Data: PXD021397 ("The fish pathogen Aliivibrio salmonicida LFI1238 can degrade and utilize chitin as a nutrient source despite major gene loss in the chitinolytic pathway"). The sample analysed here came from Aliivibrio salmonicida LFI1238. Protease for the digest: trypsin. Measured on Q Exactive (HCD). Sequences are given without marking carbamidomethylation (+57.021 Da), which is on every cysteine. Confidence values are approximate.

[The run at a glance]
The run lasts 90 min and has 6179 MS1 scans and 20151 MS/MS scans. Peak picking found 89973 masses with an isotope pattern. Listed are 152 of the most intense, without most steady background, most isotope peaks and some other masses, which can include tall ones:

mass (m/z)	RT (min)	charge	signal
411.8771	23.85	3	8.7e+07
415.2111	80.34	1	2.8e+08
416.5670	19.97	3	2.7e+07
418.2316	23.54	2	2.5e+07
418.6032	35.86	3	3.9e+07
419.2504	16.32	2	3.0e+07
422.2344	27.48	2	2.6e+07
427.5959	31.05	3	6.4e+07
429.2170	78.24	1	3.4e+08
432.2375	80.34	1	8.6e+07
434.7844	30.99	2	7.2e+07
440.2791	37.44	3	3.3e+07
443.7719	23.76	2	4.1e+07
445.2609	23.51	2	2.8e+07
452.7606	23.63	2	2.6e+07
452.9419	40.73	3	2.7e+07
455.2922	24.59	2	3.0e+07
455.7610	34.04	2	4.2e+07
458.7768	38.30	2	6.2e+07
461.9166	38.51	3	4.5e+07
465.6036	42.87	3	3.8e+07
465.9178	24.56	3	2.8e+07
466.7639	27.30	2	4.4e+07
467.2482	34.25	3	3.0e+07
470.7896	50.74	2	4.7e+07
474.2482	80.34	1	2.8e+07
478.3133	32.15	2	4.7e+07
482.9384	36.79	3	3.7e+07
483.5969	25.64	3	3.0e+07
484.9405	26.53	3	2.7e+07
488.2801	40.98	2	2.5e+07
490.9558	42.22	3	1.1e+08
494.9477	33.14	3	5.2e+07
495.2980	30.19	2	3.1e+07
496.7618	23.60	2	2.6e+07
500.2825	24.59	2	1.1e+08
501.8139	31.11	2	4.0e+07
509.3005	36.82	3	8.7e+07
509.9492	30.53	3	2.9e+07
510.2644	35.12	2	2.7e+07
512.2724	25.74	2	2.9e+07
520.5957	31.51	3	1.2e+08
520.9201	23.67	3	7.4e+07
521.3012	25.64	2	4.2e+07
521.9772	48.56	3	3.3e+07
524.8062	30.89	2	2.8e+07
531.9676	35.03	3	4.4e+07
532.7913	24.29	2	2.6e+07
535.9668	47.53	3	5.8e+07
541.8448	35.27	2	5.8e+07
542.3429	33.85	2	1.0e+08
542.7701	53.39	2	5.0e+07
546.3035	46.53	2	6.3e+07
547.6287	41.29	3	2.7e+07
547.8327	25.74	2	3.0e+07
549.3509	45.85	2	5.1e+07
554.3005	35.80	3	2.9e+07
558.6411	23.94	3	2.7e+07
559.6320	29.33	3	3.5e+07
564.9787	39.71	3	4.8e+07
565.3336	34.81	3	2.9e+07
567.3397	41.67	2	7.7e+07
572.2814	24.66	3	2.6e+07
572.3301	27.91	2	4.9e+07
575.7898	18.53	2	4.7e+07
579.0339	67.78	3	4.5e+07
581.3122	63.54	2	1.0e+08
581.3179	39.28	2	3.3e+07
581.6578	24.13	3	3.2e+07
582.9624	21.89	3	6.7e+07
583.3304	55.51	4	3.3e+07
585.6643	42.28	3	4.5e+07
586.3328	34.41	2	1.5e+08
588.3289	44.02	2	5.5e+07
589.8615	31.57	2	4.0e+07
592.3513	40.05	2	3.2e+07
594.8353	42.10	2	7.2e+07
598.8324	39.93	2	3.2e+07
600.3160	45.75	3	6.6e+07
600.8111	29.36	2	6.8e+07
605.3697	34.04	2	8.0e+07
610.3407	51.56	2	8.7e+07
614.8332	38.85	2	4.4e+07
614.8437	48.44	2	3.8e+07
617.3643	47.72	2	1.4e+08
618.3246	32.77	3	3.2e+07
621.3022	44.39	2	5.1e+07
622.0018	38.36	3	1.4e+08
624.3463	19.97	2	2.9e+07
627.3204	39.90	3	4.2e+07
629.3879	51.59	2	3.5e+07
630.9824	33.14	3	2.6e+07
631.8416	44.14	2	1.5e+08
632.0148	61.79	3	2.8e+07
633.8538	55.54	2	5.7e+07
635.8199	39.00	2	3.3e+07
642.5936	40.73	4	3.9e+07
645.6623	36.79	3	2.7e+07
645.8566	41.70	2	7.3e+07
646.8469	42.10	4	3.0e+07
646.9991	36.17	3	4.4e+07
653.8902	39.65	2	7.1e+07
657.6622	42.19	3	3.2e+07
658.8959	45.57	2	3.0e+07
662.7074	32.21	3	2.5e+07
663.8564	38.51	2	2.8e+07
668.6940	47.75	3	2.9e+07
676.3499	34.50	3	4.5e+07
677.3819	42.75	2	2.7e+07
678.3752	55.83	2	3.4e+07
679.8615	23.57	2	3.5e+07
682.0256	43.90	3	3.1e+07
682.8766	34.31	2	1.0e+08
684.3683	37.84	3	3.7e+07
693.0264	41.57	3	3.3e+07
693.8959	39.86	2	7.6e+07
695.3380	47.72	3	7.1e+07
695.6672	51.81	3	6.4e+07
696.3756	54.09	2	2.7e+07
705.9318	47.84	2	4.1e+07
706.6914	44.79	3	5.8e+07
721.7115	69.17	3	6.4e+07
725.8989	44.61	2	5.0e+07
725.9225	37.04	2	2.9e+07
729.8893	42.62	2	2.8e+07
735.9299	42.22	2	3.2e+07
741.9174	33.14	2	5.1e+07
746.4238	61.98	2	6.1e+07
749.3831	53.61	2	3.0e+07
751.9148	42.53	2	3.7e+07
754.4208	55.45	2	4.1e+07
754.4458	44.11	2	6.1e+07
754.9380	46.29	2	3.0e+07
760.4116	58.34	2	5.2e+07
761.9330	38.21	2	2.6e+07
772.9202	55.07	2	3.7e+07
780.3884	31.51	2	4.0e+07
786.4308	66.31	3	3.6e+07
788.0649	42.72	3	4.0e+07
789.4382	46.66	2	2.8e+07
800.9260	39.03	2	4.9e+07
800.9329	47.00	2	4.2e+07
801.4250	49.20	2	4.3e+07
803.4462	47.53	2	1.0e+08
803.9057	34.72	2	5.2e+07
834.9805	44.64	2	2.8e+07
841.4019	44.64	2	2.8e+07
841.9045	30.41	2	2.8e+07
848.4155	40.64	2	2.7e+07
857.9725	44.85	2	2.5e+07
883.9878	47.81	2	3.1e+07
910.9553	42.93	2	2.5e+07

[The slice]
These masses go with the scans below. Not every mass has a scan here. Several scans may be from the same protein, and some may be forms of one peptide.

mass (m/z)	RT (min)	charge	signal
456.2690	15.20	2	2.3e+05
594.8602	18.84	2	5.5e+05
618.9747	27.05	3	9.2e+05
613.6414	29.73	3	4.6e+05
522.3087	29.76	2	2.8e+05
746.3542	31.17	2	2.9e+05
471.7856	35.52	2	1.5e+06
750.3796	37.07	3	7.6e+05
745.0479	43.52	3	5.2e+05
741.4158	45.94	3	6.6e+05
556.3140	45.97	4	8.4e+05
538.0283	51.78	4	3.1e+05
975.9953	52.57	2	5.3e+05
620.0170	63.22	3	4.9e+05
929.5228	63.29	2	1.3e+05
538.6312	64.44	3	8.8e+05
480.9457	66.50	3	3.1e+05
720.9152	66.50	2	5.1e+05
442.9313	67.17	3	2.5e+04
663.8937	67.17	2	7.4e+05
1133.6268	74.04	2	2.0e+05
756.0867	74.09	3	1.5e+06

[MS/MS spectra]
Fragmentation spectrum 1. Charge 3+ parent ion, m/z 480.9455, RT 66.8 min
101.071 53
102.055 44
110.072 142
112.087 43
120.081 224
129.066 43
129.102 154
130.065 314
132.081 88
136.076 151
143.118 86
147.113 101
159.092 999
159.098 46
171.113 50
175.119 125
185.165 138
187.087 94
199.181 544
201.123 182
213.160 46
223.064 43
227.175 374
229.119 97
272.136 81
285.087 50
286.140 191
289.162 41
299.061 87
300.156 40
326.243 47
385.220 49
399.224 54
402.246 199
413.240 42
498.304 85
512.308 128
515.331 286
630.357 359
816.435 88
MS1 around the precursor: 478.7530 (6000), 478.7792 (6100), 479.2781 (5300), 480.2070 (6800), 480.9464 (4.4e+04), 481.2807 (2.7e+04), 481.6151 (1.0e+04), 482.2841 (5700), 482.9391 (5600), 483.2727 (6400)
Annotated peaks:
* 289.162 = y2 +RN
* 402.246 = y3 +L
* 515.331 = y4 +L
* 630.357 = y5 +D
* 816.435 = y6 +W
* 227.175 = b2 +II
* 326.243 = b3 +V
* 512.308 = b5 +AD
* 272.136 = y2-NH3
* 385.220 = y3-NH3
* 498.304 = y4-NH3
* 199.181 = a2
* 143.118 = internal VA-CO
* 171.113 = internal VA
* 185.165 = internal IV-CO
* 201.123 = internal DL-CO
* 213.160 = internal IV
* 229.119 = internal DL
* 286.140 = internal VAD
* 300.156 = internal ADL
* 399.224 = internal IVAD
* 112.087 = immonium R-NH3
* 159.092 = immonium W
Peptide call: IIVADLWDLLRN [99%]

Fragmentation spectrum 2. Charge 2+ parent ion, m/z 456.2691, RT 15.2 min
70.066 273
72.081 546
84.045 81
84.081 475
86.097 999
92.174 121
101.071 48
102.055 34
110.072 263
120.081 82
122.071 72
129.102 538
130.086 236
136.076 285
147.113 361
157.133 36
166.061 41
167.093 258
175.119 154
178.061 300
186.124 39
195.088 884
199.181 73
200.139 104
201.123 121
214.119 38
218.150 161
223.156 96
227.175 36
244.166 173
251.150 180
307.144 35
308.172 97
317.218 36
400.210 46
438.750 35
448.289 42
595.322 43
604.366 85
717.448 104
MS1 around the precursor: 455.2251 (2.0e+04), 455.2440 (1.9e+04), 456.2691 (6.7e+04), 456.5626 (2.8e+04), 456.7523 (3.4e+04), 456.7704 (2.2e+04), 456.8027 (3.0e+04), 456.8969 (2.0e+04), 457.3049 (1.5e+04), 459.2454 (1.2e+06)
Annotated peaks:
* 147.113 = y1 +K
* 218.150 = y2 +A
* 317.218 = y3 +V
* 604.366 = y6 +SLS
* 717.448 = y7 +I
* 195.088 = b2 +GH
* 308.172 = b3 +I
* 595.322 = b6 +SLS
* 129.102 = y1-H2O
* 130.086 = y1-NH3
* 200.139 = y2-H2O
* 201.123 = y2-NH3
* 167.093 = a2
* 223.156 = internal HI-CO
* 251.150 = internal HI
* 72.081 = immonium V
* 84.081 = immonium K-NH3
* 86.097 = immonium L/I
* 110.072 = immonium H
Peptide call: GHISLSVAK [99%]

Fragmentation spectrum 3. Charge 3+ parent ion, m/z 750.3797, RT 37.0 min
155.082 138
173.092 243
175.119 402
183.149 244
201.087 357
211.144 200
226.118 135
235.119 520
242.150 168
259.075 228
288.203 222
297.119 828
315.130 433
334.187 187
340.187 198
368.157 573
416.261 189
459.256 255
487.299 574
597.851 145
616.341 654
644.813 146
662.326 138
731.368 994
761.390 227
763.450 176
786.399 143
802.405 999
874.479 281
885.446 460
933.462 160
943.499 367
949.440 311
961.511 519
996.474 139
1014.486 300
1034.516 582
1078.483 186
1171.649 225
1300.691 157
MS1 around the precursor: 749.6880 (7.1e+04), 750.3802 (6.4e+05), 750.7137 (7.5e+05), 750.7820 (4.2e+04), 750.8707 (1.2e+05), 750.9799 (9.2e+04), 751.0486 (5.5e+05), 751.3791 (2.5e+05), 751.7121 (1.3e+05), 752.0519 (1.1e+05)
Annotated peaks:
* 175.119 = y1 +R
* 288.203 = y2 +L
* 416.261 = y3 +Q
* 487.299 = y4 +A
* 616.341 = y5 +E
* 731.368 = y6 +D
* 802.405 = y7 +A
* 949.440 = y8 +M[Oxidation]
* 1078.483 = y9 +E
* 644.813 = y11²⁺ +PL
* 201.087 = b2 +AE
* 315.130 = b3 +N
* 662.326 = b6 +LPH
* 761.390 = b7 +V
* 874.479 = b8 +L
* 961.511 = b9 +S
* 1171.649 = b11 +PL
* 1300.691 = b12 +E
* 885.446 = y8-CH4SO
* 1014.486 = y9-CH4SO
* 297.119 = b3-H2O
* 943.499 = b9-H2O
* 173.092 = a2
* 183.149 = internal LP-CO
* 211.144 = internal LP
* 235.119 = internal PH
* 242.150 = internal QL
* 334.187 = internal PHV
* 340.187 = internal PLE
Peptide call: AENLPHVLSPLEM[Oxidation]ADEAQLR [99%]

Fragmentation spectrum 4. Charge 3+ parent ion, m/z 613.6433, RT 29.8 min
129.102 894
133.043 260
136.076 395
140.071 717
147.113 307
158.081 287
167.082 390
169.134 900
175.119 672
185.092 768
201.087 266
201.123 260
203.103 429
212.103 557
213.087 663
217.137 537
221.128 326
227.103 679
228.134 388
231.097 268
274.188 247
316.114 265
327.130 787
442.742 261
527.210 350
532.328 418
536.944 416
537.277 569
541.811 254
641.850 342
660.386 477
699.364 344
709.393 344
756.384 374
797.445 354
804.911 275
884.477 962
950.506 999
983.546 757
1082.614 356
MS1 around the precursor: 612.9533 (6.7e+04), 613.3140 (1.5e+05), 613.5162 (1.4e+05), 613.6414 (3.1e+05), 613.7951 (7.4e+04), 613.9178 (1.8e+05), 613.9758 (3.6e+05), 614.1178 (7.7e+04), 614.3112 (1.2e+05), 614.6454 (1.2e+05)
Annotated peaks:
* 175.119 = y1 +R
* 532.328 = y4 +LML
* 660.386 = y5 +Q
* 797.445 = y6 +H
* 884.477 = y7 +S
* 442.742 = y7²⁺
* 983.546 = y8 +V
* 1082.614 = y9 +V
* 541.811 = y9²⁺
* 641.850 = y11²⁺ +AE
* 699.364 = y12²⁺ +D
* 756.384 = y13²⁺ +N
* 804.911 = y14²⁺ +P
* 536.944 = y14³⁺
* 231.097 = b2 +ET
* 213.087 = b2-H2O
* 203.103 = a2
* 316.114 = internal DAE
* 327.130 = internal PND
* 527.210 = internal PNDAE
* 537.277 = y14³⁺ M+1
Peptide call: ETPNDAEVVSHQLMLR [99%]

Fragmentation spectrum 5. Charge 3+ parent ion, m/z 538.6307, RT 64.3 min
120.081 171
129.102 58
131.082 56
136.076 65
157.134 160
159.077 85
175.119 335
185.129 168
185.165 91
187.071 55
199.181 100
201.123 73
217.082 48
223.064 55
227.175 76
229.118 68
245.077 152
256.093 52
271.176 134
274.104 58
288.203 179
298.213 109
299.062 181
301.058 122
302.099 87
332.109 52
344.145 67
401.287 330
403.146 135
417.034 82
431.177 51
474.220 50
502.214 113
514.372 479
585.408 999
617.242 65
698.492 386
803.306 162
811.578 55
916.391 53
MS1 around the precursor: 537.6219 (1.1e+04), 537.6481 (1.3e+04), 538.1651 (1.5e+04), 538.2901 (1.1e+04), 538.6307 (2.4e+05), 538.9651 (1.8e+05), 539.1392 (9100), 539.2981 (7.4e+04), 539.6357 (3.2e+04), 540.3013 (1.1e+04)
Annotated peaks:
* 175.119 = y1 +R
* 288.203 = y2 +I
* 401.287 = y3 +I
* 514.372 = y4 +L
* 585.408 = y5 +A
* 698.492 = y6 +I
* 811.578 = y7 +I
* 159.077 = b2 +AS
* 274.104 = b3 +D
* 403.146 = b4 +E
* 502.214 = b5 +V
* 617.242 = b6 +D
* 803.306 = b8 +AD
* 916.391 = b9 +I
* 271.176 = y2-NH3
* 256.093 = b3-H2O
* 131.082 = a2
* 474.220 = a5
* 157.134 = internal IA-CO
* 185.129 = internal IA
* 187.071 = internal DA
* 199.181 = internal II-CO
* 201.123 = internal EV-CO
* 217.082 = internal DE-CO
* 227.175 = internal II
* 229.118 = internal EV
* 245.077 = internal DE
* 298.213 = internal IIA
* 302.099 = internal DAD
* 332.109 = internal SDE
* 344.145 = internal DEV
* 431.177 = internal SDEV
Peptide call: ASDEVDADIIALIIR [99%]

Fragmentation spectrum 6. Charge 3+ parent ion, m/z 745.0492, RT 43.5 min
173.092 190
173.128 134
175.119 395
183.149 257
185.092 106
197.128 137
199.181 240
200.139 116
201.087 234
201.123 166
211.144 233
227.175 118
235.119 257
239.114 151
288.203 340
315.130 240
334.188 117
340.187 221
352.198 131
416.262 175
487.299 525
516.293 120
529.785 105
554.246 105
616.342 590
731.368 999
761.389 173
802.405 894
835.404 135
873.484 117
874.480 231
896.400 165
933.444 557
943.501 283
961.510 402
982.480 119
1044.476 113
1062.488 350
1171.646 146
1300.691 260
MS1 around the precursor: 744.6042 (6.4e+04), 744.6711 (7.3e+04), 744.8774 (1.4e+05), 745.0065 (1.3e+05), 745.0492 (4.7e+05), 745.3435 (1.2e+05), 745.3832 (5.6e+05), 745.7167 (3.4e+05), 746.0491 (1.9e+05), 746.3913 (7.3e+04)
Against scan 3, the neutral mass is about 15.99 Da lighter. The peaks in common include scan 3's b12, y1, y2, y3, y4, y5, y6 and y7. Shifted by that mass: scan 3's y8 to 933.444, y9 to 1062.488.
Annotated peaks:
* 175.119 = y1 +R
* 288.203 = y2 +L
* 416.262 = y3 +Q
* 487.299 = y4 +A
* 616.342 = y5 +E
* 731.368 = y6 +D
* 802.405 = y7 +A
* 933.444 = y8 +M
* 1062.488 = y9 +E
* 201.087 = b2 +AE
* 315.130 = b3 +N
* 761.389 = b7
* 874.480 = b8 +L
* 961.510 = b9 +S
* 529.785 = b10²⁺ +P
* 1171.646 = b11 +L
* 1300.691 = b12 +E
* 1044.476 = y9-H2O
* 943.501 = b9-H2O
* 173.092 = a2
* 173.128 = internal LS-CO
* 183.149 = internal LP-CO
* 185.092 = internal SP
* 201.123 = internal LS
* 211.144 = internal LP
* 235.119 = internal PH
* 334.188 = internal PHV
* 340.187 = internal PLE
Peptide call: AENLPHVLSPLEMADEAQLR [99%]

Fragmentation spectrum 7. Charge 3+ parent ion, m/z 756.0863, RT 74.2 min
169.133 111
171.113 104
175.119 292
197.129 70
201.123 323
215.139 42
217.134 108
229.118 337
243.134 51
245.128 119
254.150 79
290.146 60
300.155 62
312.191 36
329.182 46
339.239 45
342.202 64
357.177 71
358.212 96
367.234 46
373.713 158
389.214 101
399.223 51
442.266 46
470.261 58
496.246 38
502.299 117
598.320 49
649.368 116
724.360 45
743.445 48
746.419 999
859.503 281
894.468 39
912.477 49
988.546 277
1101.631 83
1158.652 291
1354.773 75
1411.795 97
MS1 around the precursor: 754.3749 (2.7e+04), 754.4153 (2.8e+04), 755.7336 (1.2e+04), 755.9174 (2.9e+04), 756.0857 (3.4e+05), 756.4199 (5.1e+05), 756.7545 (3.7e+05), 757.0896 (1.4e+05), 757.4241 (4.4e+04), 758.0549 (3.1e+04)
Annotated peaks:
* 175.119 = y1 +R
* 290.146 = y2 +D
* 389.214 = y3 +V
* 502.299 = y4 +I
* 649.368 = y5 +F
* 746.419 = y6 +P
* 373.713 = y6²⁺
* 859.503 = y7 +L
* 988.546 = y8 +E
* 1101.631 = y9 +L
* 1158.652 = y10 +G
* 1354.773 = y12 +PV
* 1411.795 = y13 +G
* 229.118 = b2 +DL
* 342.202 = b3 +I
* 399.223 = b4 +G
* 470.261 = b5 +A
* 598.320 = b7 +GA
* 912.477 = b11
* 724.360 = b9-H2O
* 894.468 = b11-H2O
* 201.123 = a2
* 442.266 = a5
* 169.133 = internal PV-CO
* 171.113 = internal IG
* 197.129 = internal PV
* 215.139 = internal LE-CO
* 217.134 = internal PF-CO
* 243.134 = internal LE
* 245.128 = internal PF
* 254.150 = internal GPV
* 300.155 = internal GLE
* 329.182 = internal AGSL
* 358.212 = internal LPF
* 367.234 = internal LGPV
Peptide call: DLIGAGAGSLGPVGLELPFIVDR [99%]

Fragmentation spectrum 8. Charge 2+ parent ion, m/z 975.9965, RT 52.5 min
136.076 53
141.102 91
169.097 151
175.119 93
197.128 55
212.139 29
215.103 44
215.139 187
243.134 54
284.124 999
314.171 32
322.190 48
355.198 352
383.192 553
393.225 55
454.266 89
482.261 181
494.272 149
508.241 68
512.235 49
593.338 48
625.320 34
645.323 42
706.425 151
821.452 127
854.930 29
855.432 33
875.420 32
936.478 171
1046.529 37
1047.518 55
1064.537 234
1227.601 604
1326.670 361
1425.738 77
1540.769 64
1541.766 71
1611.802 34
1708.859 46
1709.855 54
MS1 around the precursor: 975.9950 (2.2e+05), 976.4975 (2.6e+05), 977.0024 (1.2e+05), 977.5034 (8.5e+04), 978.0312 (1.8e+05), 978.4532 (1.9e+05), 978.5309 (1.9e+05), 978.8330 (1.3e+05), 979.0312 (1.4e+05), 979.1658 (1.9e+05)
Annotated peaks:
* 175.119 = y1 +R
* 322.190 = y2 +F
* 393.225 = y3 +A
* 494.272 = y4 +T
* 593.338 = y5 +V
* 706.425 = y6 +L
* 821.452 = y7 +D
* 936.478 = y8 +D
* 1064.537 = y9 +Q
* 1227.601 = y10 +Y
* 1326.670 = y11 +V
* 1425.738 = y12 +V
* 1540.769 = y13 +D
* 1611.802 = y14 +A
* 1708.859 = y15 +P
* 854.930 = y15²⁺
* 243.134 = b2 +EI
* 625.320 = b6
* 1046.529 = y9-H2O
* 1047.518 = y9-NH3
* 508.241 = b5-H2O
* 215.139 = a2
* 141.102 = internal PA-CO
* 169.097 = internal PA
* 215.103 = internal DV
* 284.124 = internal PAD
* 314.171 = internal DVV
* 383.192 = internal PADV
* 482.261 = internal PADVV
* 645.323 = internal PADVVY
* 136.076 = immonium Y
* 855.432 = y15²⁺ M+1
* 1541.766 = y13 M+1
* 1709.855 = y15 M+1
Peptide call: EIPADVVYQDDLVTAFR [99%]

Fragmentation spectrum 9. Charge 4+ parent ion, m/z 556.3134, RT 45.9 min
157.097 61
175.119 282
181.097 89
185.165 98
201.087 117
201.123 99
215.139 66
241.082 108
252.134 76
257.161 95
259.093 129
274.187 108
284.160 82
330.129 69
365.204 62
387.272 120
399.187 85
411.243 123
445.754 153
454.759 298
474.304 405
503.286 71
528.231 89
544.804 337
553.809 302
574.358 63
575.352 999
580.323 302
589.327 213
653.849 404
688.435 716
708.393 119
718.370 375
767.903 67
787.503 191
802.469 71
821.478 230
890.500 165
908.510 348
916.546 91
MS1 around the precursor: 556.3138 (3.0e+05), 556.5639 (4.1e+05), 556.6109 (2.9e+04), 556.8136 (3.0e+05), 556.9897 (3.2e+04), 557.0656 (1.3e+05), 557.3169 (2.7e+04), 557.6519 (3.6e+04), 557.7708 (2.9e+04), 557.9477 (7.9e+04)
Annotated peaks:
* 175.119 = y1 +R
* 274.187 = y2 +V
* 387.272 = y3 +L
* 474.304 = y4 +S
* 575.352 = y5 +T
* 688.435 = y6 +I
* 787.503 = y7 +V
* 916.546 = y8 +E
* 365.204 = b3 +HAR
* 708.393 = b6 +PFV
* 821.478 = b7 +L
* 411.243 = b7²⁺
* 908.510 = b8 +S
* 454.759 = b8²⁺
* 503.286 = b9²⁺ +P
* 553.809 = b10²⁺ +T
* 589.327 = b11²⁺ +A
* 653.849 = b12²⁺ +E
* 718.370 = b13²⁺ +E
* 767.903 = b14²⁺ +V
* 257.161 = y2-NH3
* 890.500 = b8-H2O
* 445.754 = b8-H2O²⁺
* 544.804 = b10-H2O²⁺
* 580.323 = b11-H2O²⁺
* 201.087 = internal AE
* 201.123 = internal LS
* 215.139 = internal IT
* 241.082 = internal EE-H2O
* 259.093 = internal EE
* 330.129 = internal AEE
* 399.187 = internal PTAE
* 528.231 = internal PTAEE
Peptide call: HARPFVLSPTAEEVITSLVR [99%]

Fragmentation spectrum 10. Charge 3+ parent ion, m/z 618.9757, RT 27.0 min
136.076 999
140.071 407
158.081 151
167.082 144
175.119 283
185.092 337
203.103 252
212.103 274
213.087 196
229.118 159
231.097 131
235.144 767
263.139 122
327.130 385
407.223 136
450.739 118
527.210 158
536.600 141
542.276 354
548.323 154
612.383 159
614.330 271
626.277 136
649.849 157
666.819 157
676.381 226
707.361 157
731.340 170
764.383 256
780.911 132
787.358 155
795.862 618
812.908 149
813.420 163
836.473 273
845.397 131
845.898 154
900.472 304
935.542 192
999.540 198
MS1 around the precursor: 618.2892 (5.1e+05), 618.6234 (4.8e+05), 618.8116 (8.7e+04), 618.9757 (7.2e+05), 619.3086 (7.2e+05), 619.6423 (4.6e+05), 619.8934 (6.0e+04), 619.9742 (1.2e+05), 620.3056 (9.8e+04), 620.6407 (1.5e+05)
Against scan 4, this peptide measures about 16.00 Da heavier. Shared peaks include scan 4's b2 and y1. Moved by the same mass, divided by the ion's charge: that scan's y4 to 548.323, y5 to 676.381, y7 to 900.472, y7²⁺ to 450.739, y8 to 999.540.
Annotated peaks:
* 175.119 = y1 +R
* 548.323 = y4 +LM[Oxidation]L
* 676.381 = y5 +Q
* 407.223 = y6²⁺ +H
* 900.472 = y7 +S
* 450.739 = y7²⁺
* 999.540 = y8 +V
* 614.330 = y10²⁺ +EV
* 649.849 = y11²⁺ +A
* 707.361 = y12²⁺ +D
* 764.383 = y13²⁺ +N
* 812.908 = y14²⁺ +P
* 542.276 = y14³⁺
* 231.097 = b2 +ET
* 612.383 = y5-CH4SO
* 836.473 = y7-CH4SO
* 935.542 = y8-CH4SO
* 780.911 = y14-CH4SO²⁺
* 213.087 = b2-H2O
* 203.103 = a2
* 327.130 = internal PND
* 527.210 = internal PNDAE
* 626.277 = internal PNDAEV
Peptide call: ETPNDAEVVSHQLM[Oxidation]LR [99%]

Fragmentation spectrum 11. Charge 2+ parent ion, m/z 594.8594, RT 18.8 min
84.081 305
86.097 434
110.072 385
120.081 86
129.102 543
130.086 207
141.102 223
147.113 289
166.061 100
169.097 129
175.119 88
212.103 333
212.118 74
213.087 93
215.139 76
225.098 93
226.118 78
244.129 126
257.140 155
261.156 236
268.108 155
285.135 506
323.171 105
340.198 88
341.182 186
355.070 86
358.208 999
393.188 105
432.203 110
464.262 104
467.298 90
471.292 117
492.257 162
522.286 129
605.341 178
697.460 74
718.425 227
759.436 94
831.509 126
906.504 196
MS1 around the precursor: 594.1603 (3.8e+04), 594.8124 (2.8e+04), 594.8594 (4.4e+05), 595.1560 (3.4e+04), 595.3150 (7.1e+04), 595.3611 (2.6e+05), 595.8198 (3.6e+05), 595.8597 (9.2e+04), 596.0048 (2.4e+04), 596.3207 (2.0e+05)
Annotated peaks:
* 147.113 = y1 +K
* 261.156 = y2 +N
* 358.208 = y3 +P
* 471.292 = y4 +I
* 697.460 = y6 +LI
* 467.298 = y8²⁺ +HV
* 169.097 = b2 +AP
* 393.188 = b4 +SH
* 492.257 = b5 +V
* 605.341 = b6 +L
* 718.425 = b7 +I
* 831.509 = b8 +I
* 129.102 = y1-H2O
* 130.086 = y1-NH3
* 244.129 = y2-NH3
* 340.198 = y3-H2O
* 341.182 = y3-NH3
* 141.102 = a2
* 464.262 = a5
* 212.103 = internal PN
* 225.098 = internal SH
* 84.081 = immonium K-NH3
* 86.097 = immonium L/I
* 110.072 = immonium H
Peptide call: APSHVLIIPNK [99%]

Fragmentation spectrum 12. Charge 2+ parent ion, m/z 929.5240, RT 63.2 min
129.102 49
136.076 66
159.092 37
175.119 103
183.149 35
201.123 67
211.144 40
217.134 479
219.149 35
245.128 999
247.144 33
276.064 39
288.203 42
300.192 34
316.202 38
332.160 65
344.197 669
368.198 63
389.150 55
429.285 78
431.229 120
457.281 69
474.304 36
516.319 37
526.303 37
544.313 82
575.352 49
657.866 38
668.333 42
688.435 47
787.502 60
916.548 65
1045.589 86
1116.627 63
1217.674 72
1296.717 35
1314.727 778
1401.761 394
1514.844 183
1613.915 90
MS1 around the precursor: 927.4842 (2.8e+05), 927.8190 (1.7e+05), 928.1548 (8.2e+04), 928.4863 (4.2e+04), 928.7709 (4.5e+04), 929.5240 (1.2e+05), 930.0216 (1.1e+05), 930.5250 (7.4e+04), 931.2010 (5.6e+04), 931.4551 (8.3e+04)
Compared with scan 9, the neutral mass is about 364.19 Da lighter. The peaks in common include scan 9's y1, y4, y5, y6, y7 and y8. Shifted by that mass: that scan's b6 to 344.197 (b3 here), b7 to 457.281 (b4 here), b8 to 544.313 (b5 here).
Annotated peaks:
* 175.119 = y1 +R
* 474.304 = y4 +SLV
* 575.352 = y5 +T
* 688.435 = y6 +I
* 787.502 = y7 +V
* 916.548 = y8 +E
* 1045.589 = y9 +E
* 1116.627 = y10 +A
* 1217.674 = y11 +T
* 1314.727 = y12 +P
* 657.866 = y12²⁺
* 1401.761 = y13 +S
* 1514.844 = y14 +L
* 1613.915 = y15 +V
* 245.128 = b2 +PF
* 344.197 = b3 +V
* 457.281 = b4 +L
* 544.313 = b5 +S
* 1296.717 = y12-H2O
* 526.303 = b5-H2O
* 217.134 = a2
* 316.202 = a3
* 429.285 = a4
* 516.319 = a5
* 201.123 = internal LS
* 219.149 = internal FV-CO
* 247.144 = internal FV
* 300.192 = internal VLS
Peptide call: PFVLSPTAEEVITSLVR [99%]

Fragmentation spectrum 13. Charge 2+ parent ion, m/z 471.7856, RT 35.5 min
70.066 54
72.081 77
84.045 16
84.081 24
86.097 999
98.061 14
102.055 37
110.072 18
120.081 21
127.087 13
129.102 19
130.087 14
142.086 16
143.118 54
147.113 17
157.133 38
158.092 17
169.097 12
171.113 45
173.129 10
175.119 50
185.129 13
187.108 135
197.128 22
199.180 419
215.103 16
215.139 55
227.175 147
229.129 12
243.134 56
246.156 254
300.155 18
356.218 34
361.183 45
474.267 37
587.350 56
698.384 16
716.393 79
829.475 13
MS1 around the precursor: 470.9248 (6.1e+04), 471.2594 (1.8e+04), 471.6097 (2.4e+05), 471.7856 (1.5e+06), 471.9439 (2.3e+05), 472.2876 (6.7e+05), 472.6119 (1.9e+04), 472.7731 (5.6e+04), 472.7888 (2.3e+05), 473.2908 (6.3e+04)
Annotated peaks:
* 175.119 = y1 +R
* 246.156 = y2 +A
* 361.183 = y3 +D
* 474.267 = y4 +I
* 587.350 = y5 +L
* 716.393 = y6 +E
* 829.475 = y7 +L
* 227.175 = b2 +LL
* 356.218 = b3 +E
* 158.092 = y1-NH3
* 229.129 = y2-NH3
* 698.384 = y6-H2O
* 199.180 = a2
* 215.139 = internal LE-CO
* 243.134 = internal LE
* 300.155 = internal IDA
* 84.045 = immonium E-H2O
* 86.097 = immonium L/I
* 102.055 = immonium E
Peptide call: LLELIDAR [99%]

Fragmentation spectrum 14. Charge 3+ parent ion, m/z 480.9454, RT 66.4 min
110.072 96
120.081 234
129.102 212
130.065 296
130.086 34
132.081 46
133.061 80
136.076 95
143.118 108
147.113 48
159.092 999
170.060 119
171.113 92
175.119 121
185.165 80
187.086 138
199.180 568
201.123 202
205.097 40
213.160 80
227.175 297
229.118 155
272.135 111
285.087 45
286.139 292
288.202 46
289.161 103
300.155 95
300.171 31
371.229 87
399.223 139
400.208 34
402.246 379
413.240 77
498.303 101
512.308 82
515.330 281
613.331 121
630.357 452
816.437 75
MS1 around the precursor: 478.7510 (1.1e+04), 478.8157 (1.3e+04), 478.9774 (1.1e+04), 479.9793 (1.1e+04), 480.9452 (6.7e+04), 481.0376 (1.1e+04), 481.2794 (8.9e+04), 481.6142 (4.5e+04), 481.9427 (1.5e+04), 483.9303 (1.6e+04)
Same precursor as scan 1 and at about the same time. Recurring here: scan 1's b2, b5, y2, y3, y4, y5 and y6.
Annotated peaks:
* 133.061 = y1 +N
* 289.161 = y2 +R
* 402.246 = y3 +L
* 515.330 = y4 +L
* 630.357 = y5 +D
* 816.437 = y6 +W
* 227.175 = b2 +II
* 512.308 = b5 +VAD
* 272.135 = y2-NH3
* 498.303 = y4-NH3
* 613.331 = y5-NH3
* 400.208 = y6-NH3²⁺
* 199.180 = a2
* 143.118 = internal VA-CO
* 171.113 = internal VA
* 185.165 = internal IV-CO
* 201.123 = internal DL-CO
* 213.160 = internal IV
* 229.118 = internal DL
* 286.139 = internal VAD
* 300.155 = internal ADL
* 300.171 = internal LW
* 399.223 = internal IVAD
* 159.092 = immonium W
Peptide call: IIVADLWDLLRN [99%]

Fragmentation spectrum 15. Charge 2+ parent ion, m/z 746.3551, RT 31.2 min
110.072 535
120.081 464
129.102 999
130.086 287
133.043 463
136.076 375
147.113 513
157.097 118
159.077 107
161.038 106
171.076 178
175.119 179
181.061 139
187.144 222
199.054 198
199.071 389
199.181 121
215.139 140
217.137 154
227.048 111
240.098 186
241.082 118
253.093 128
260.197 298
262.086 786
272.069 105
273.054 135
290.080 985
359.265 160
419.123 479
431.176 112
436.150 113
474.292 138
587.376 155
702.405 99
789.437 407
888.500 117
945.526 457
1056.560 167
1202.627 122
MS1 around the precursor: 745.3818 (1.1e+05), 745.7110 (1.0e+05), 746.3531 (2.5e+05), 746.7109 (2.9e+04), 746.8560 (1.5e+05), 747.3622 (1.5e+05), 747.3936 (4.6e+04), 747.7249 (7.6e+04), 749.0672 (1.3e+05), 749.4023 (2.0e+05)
Annotated peaks:
* 147.113 = y1 +K
* 260.197 = y2 +L
* 359.265 = y3 +V
* 474.292 = y4 +D
* 587.376 = y5 +L
* 702.405 = y6 +D
* 789.437 = y7 +S
* 888.500 = y8 +V
* 945.526 = y9 +G
* 1202.627 = y11 +EQ
* 290.080 = b2 +CE
* 419.123 = b3 +E
* 129.102 = y1-H2O
* 130.086 = y1-NH3
* 1056.560 = y10-NH3
* 272.069 = b2-H2O
* 133.043 = a1
* 262.086 = a2
* 157.097 = internal GV
* 431.176 = internal SDLD
Peptide call: CEEQGVSDLDVLK [99%]

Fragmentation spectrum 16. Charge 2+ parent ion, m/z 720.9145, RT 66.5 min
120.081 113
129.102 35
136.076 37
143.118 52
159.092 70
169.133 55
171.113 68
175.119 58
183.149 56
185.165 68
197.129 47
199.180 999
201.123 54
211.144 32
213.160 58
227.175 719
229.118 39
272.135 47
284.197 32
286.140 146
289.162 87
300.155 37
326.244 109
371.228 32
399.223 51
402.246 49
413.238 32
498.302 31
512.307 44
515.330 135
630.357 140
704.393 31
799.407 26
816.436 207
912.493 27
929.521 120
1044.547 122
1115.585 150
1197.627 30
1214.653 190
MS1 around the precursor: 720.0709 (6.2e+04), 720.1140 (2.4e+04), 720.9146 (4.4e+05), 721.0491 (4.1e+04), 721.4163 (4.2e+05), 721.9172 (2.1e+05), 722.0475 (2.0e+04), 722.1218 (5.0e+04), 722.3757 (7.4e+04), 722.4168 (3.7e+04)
The same neutral mass as scan 14, at another charge and at about the same time. Recurring here: that scan's b2, b5, y2, y3, y4, y5 and y6.
Annotated peaks:
* 289.162 = y2 +RN
* 402.246 = y3 +L
* 515.330 = y4 +L
* 630.357 = y5 +D
* 816.436 = y6 +W
* 929.521 = y7 +L
* 1044.547 = y8 +D
* 1115.585 = y9 +A
* 1214.653 = y10 +V
* 227.175 = b2 +II
* 326.244 = b3 +V
* 512.307 = b5 +AD
* 272.135 = y2-NH3
* 498.302 = y4-NH3
* 799.407 = y6-NH3
* 912.493 = y7-NH3
* 1197.627 = y10-NH3
* 199.180 = a2
* 143.118 = internal VA-CO
* 171.113 = internal VA
* 185.165 = internal IV-CO
* 201.123 = internal DL-CO
* 213.160 = internal IV
* 229.118 = internal DL
* 284.197 = internal IVA
* 286.140 = internal VAD
* 300.155 = internal ADL
* 399.223 = internal IVAD
* 159.092 = immonium W
Peptide call: IIVADLWDLLRN [99%]

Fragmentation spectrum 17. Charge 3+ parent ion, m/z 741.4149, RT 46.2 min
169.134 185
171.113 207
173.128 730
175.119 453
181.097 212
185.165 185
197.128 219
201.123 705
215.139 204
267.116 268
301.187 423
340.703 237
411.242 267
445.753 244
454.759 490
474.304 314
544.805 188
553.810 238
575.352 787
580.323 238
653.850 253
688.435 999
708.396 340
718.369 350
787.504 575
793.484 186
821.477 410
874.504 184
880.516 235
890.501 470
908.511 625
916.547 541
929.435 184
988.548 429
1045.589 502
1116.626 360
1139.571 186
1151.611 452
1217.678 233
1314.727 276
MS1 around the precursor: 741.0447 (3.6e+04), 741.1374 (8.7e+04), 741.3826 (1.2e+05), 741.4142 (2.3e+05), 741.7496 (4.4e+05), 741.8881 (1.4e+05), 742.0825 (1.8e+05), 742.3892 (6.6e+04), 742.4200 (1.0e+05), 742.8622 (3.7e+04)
Same neutral mass as scan 9, in a different charge state and at about the same time. The peaks in common include scan 9's b12²⁺, b13²⁺, y1, y4, y5, y6, y7 and y8.
Annotated peaks:
* 175.119 = y1 +R
* 474.304 = y4 +SLV
* 575.352 = y5 +T
* 688.435 = y6 +I
* 787.504 = y7 +V
* 916.547 = y8 +E
* 1045.589 = y9 +E
* 1116.626 = y10 +A
* 1217.678 = y11 +T
* 1314.727 = y12 +P
* 708.396 = b6
* 821.477 = b7 +L
* 411.242 = b7²⁺
* 908.511 = b8 +S
* 454.759 = b8²⁺
* 553.810 = b10²⁺ +PT
* 653.850 = b12²⁺ +AE
* 718.369 = b13²⁺ +E
* 890.501 = b8-H2O
* 445.753 = b8-H2O²⁺
* 544.805 = b10-H2O²⁺
* 580.323 = b11-H2O²⁺
* 793.484 = a7
* 880.516 = a8
* 173.128 = internal LS-CO
* 197.128 = internal IT-H2O
* 201.123 = internal LS
* 215.139 = internal IT
Peptide call: HARPFVLSPTAEEVITSLVR [99%]

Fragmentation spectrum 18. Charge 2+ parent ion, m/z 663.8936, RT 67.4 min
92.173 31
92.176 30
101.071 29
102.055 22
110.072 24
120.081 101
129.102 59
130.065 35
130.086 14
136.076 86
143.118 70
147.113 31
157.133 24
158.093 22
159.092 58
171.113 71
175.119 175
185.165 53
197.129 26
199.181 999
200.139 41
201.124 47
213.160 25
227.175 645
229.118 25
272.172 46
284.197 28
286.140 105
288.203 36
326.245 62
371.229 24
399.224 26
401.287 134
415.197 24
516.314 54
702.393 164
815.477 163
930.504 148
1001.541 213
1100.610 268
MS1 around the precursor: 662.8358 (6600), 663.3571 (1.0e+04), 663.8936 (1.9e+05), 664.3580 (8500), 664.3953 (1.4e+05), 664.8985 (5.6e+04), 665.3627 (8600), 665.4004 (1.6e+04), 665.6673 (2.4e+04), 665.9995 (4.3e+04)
Compared with scan 14, this peptide measures about 114.04 Da lighter. The peaks in common include that scan's b2. Shifted by that mass: scan 14's y2 to 175.119 (y1 here), y3 to 288.203 (y2 here), y4 to 401.287 (y3 here), y5 to 516.314 (y4 here), y6 to 702.393 (y5 here).
Annotated peaks:
* 175.119 = y1 +R
* 288.203 = y2 +L
* 401.287 = y3 +L
* 516.314 = y4 +D
* 702.393 = y5 +W
* 815.477 = y6 +L
* 930.504 = y7 +D
* 1001.541 = y8 +A
* 1100.610 = y9 +V
* 227.175 = b2 +II
* 326.245 = b3 +V
* 158.093 = y1-NH3
* 199.181 = a2
* 143.118 = internal VA-CO
* 171.113 = internal VA
* 185.165 = internal IV-CO
* 201.124 = internal DL-CO
* 213.160 = internal IV
* 229.118 = internal DL
* 284.197 = internal IVA
* 286.140 = internal VAD
* 399.224 = internal IVAD
* 415.197 = internal DLW
* 159.092 = immonium W
Peptide call: IIVADLWDLLR [99%]

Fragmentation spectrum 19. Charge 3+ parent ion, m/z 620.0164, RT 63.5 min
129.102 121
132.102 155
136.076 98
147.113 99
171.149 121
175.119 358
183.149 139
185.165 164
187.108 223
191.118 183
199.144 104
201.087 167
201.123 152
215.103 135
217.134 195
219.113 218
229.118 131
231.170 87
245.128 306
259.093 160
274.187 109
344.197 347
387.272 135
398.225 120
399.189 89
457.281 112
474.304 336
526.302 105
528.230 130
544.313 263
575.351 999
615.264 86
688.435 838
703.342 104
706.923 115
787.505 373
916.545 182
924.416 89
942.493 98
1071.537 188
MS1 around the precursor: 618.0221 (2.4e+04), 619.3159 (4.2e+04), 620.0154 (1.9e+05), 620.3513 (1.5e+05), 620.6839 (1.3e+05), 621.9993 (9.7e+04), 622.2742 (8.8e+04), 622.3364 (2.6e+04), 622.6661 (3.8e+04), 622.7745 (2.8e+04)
Same neutral mass as scan 12, in a different charge state and at about the same time. The peaks in common include scan 12's b4, b5, y1, y4, y5, y6, y7 and y8.
Annotated peaks:
* 175.119 = y1 +R
* 274.187 = y2 +V
* 387.272 = y3 +L
* 474.304 = y4 +S
* 575.351 = y5 +T
* 688.435 = y6 +I
* 787.505 = y7 +V
* 916.545 = y8 +E
* 245.128 = b2 +PF
* 344.197 = b3 +V
* 457.281 = b4 +L
* 544.313 = b5 +S
* 942.493 = b9
* 1071.537 = b10 +E
* 526.302 = b5-H2O
* 217.134 = a2
* 201.087 = internal AE
* 201.123 = internal LS
* 229.118 = internal EV
* 259.093 = internal EE
* 399.189 = internal PTAE
* 528.230 = internal PTAEE
Peptide call: PFVLSPTAEEVITSLVR [99%]

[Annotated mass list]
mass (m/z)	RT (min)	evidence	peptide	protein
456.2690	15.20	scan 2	GHISLSVAK	YfcL protein (B6EII7)
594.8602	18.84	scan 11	APSHVLIIPNK	HIT family protein (B6EK30)
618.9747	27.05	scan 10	ETPNDAEVVSHQLM[Oxidation]LR	proS
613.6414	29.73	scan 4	ETPNDAEVVSHQLMLR	proS
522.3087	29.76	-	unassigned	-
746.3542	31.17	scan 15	CEEQGVSDLDVLK	YfcL protein (B6EII7)
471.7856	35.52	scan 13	LLELIDAR	YfcL protein (B6EII7)
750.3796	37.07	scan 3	AENLPHVLSPLEM[Oxidation]ADEAQLR	proS
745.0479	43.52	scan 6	AENLPHVLSPLEMADEAQLR	proS
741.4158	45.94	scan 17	HARPFVLSPTAEEVITSLVR	proS
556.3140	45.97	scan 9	HARPFVLSPTAEEVITSLVR	proS
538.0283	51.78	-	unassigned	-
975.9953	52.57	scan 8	EIPADVVYQDDLVTAFR	HIT family protein (B6EK30)
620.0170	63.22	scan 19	PFVLSPTAEEVITSLVR	proS
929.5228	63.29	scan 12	PFVLSPTAEEVITSLVR	proS
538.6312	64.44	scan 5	ASDEVDADIIALIIR	proS
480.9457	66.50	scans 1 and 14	IIVADLWDLLRN	YfcL protein (B6EII7)
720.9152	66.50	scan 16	IIVADLWDLLRN	YfcL protein (B6EII7)
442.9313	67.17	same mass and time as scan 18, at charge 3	IIVADLWDLLR	YfcL protein (B6EII7)
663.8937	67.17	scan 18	IIVADLWDLLR	YfcL protein (B6EII7)
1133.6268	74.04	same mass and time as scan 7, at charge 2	DLIGAGAGSLGPVGLELPFIVDR	proS
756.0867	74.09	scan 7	DLIGAGAGSLGPVGLELPFIVDR	proS

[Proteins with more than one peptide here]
- Scans 1, 2, 13, 14, 15, 16 and 18: 5 peptides of YfcL protein (VSAL_I2172, B6EII7). These scans cover residues 9-16, 33-54 and 74-85 of its 85 residues.
- Scans 3, 4, 5, 6, 7, 9, 10, 12, 17 and 19: 6 peptides of Proline--tRNA ligase (proS, B6EHZ8). These scans cover residues 13-28, 100-119, 285-299 and 309-351 of its 571 residues.
- Scans 8 and 11: 2 peptides of HIT family protein (VSAL_I1295, B6EK30). These scans cover residues 14-30 and 36-46 of its 116 residues.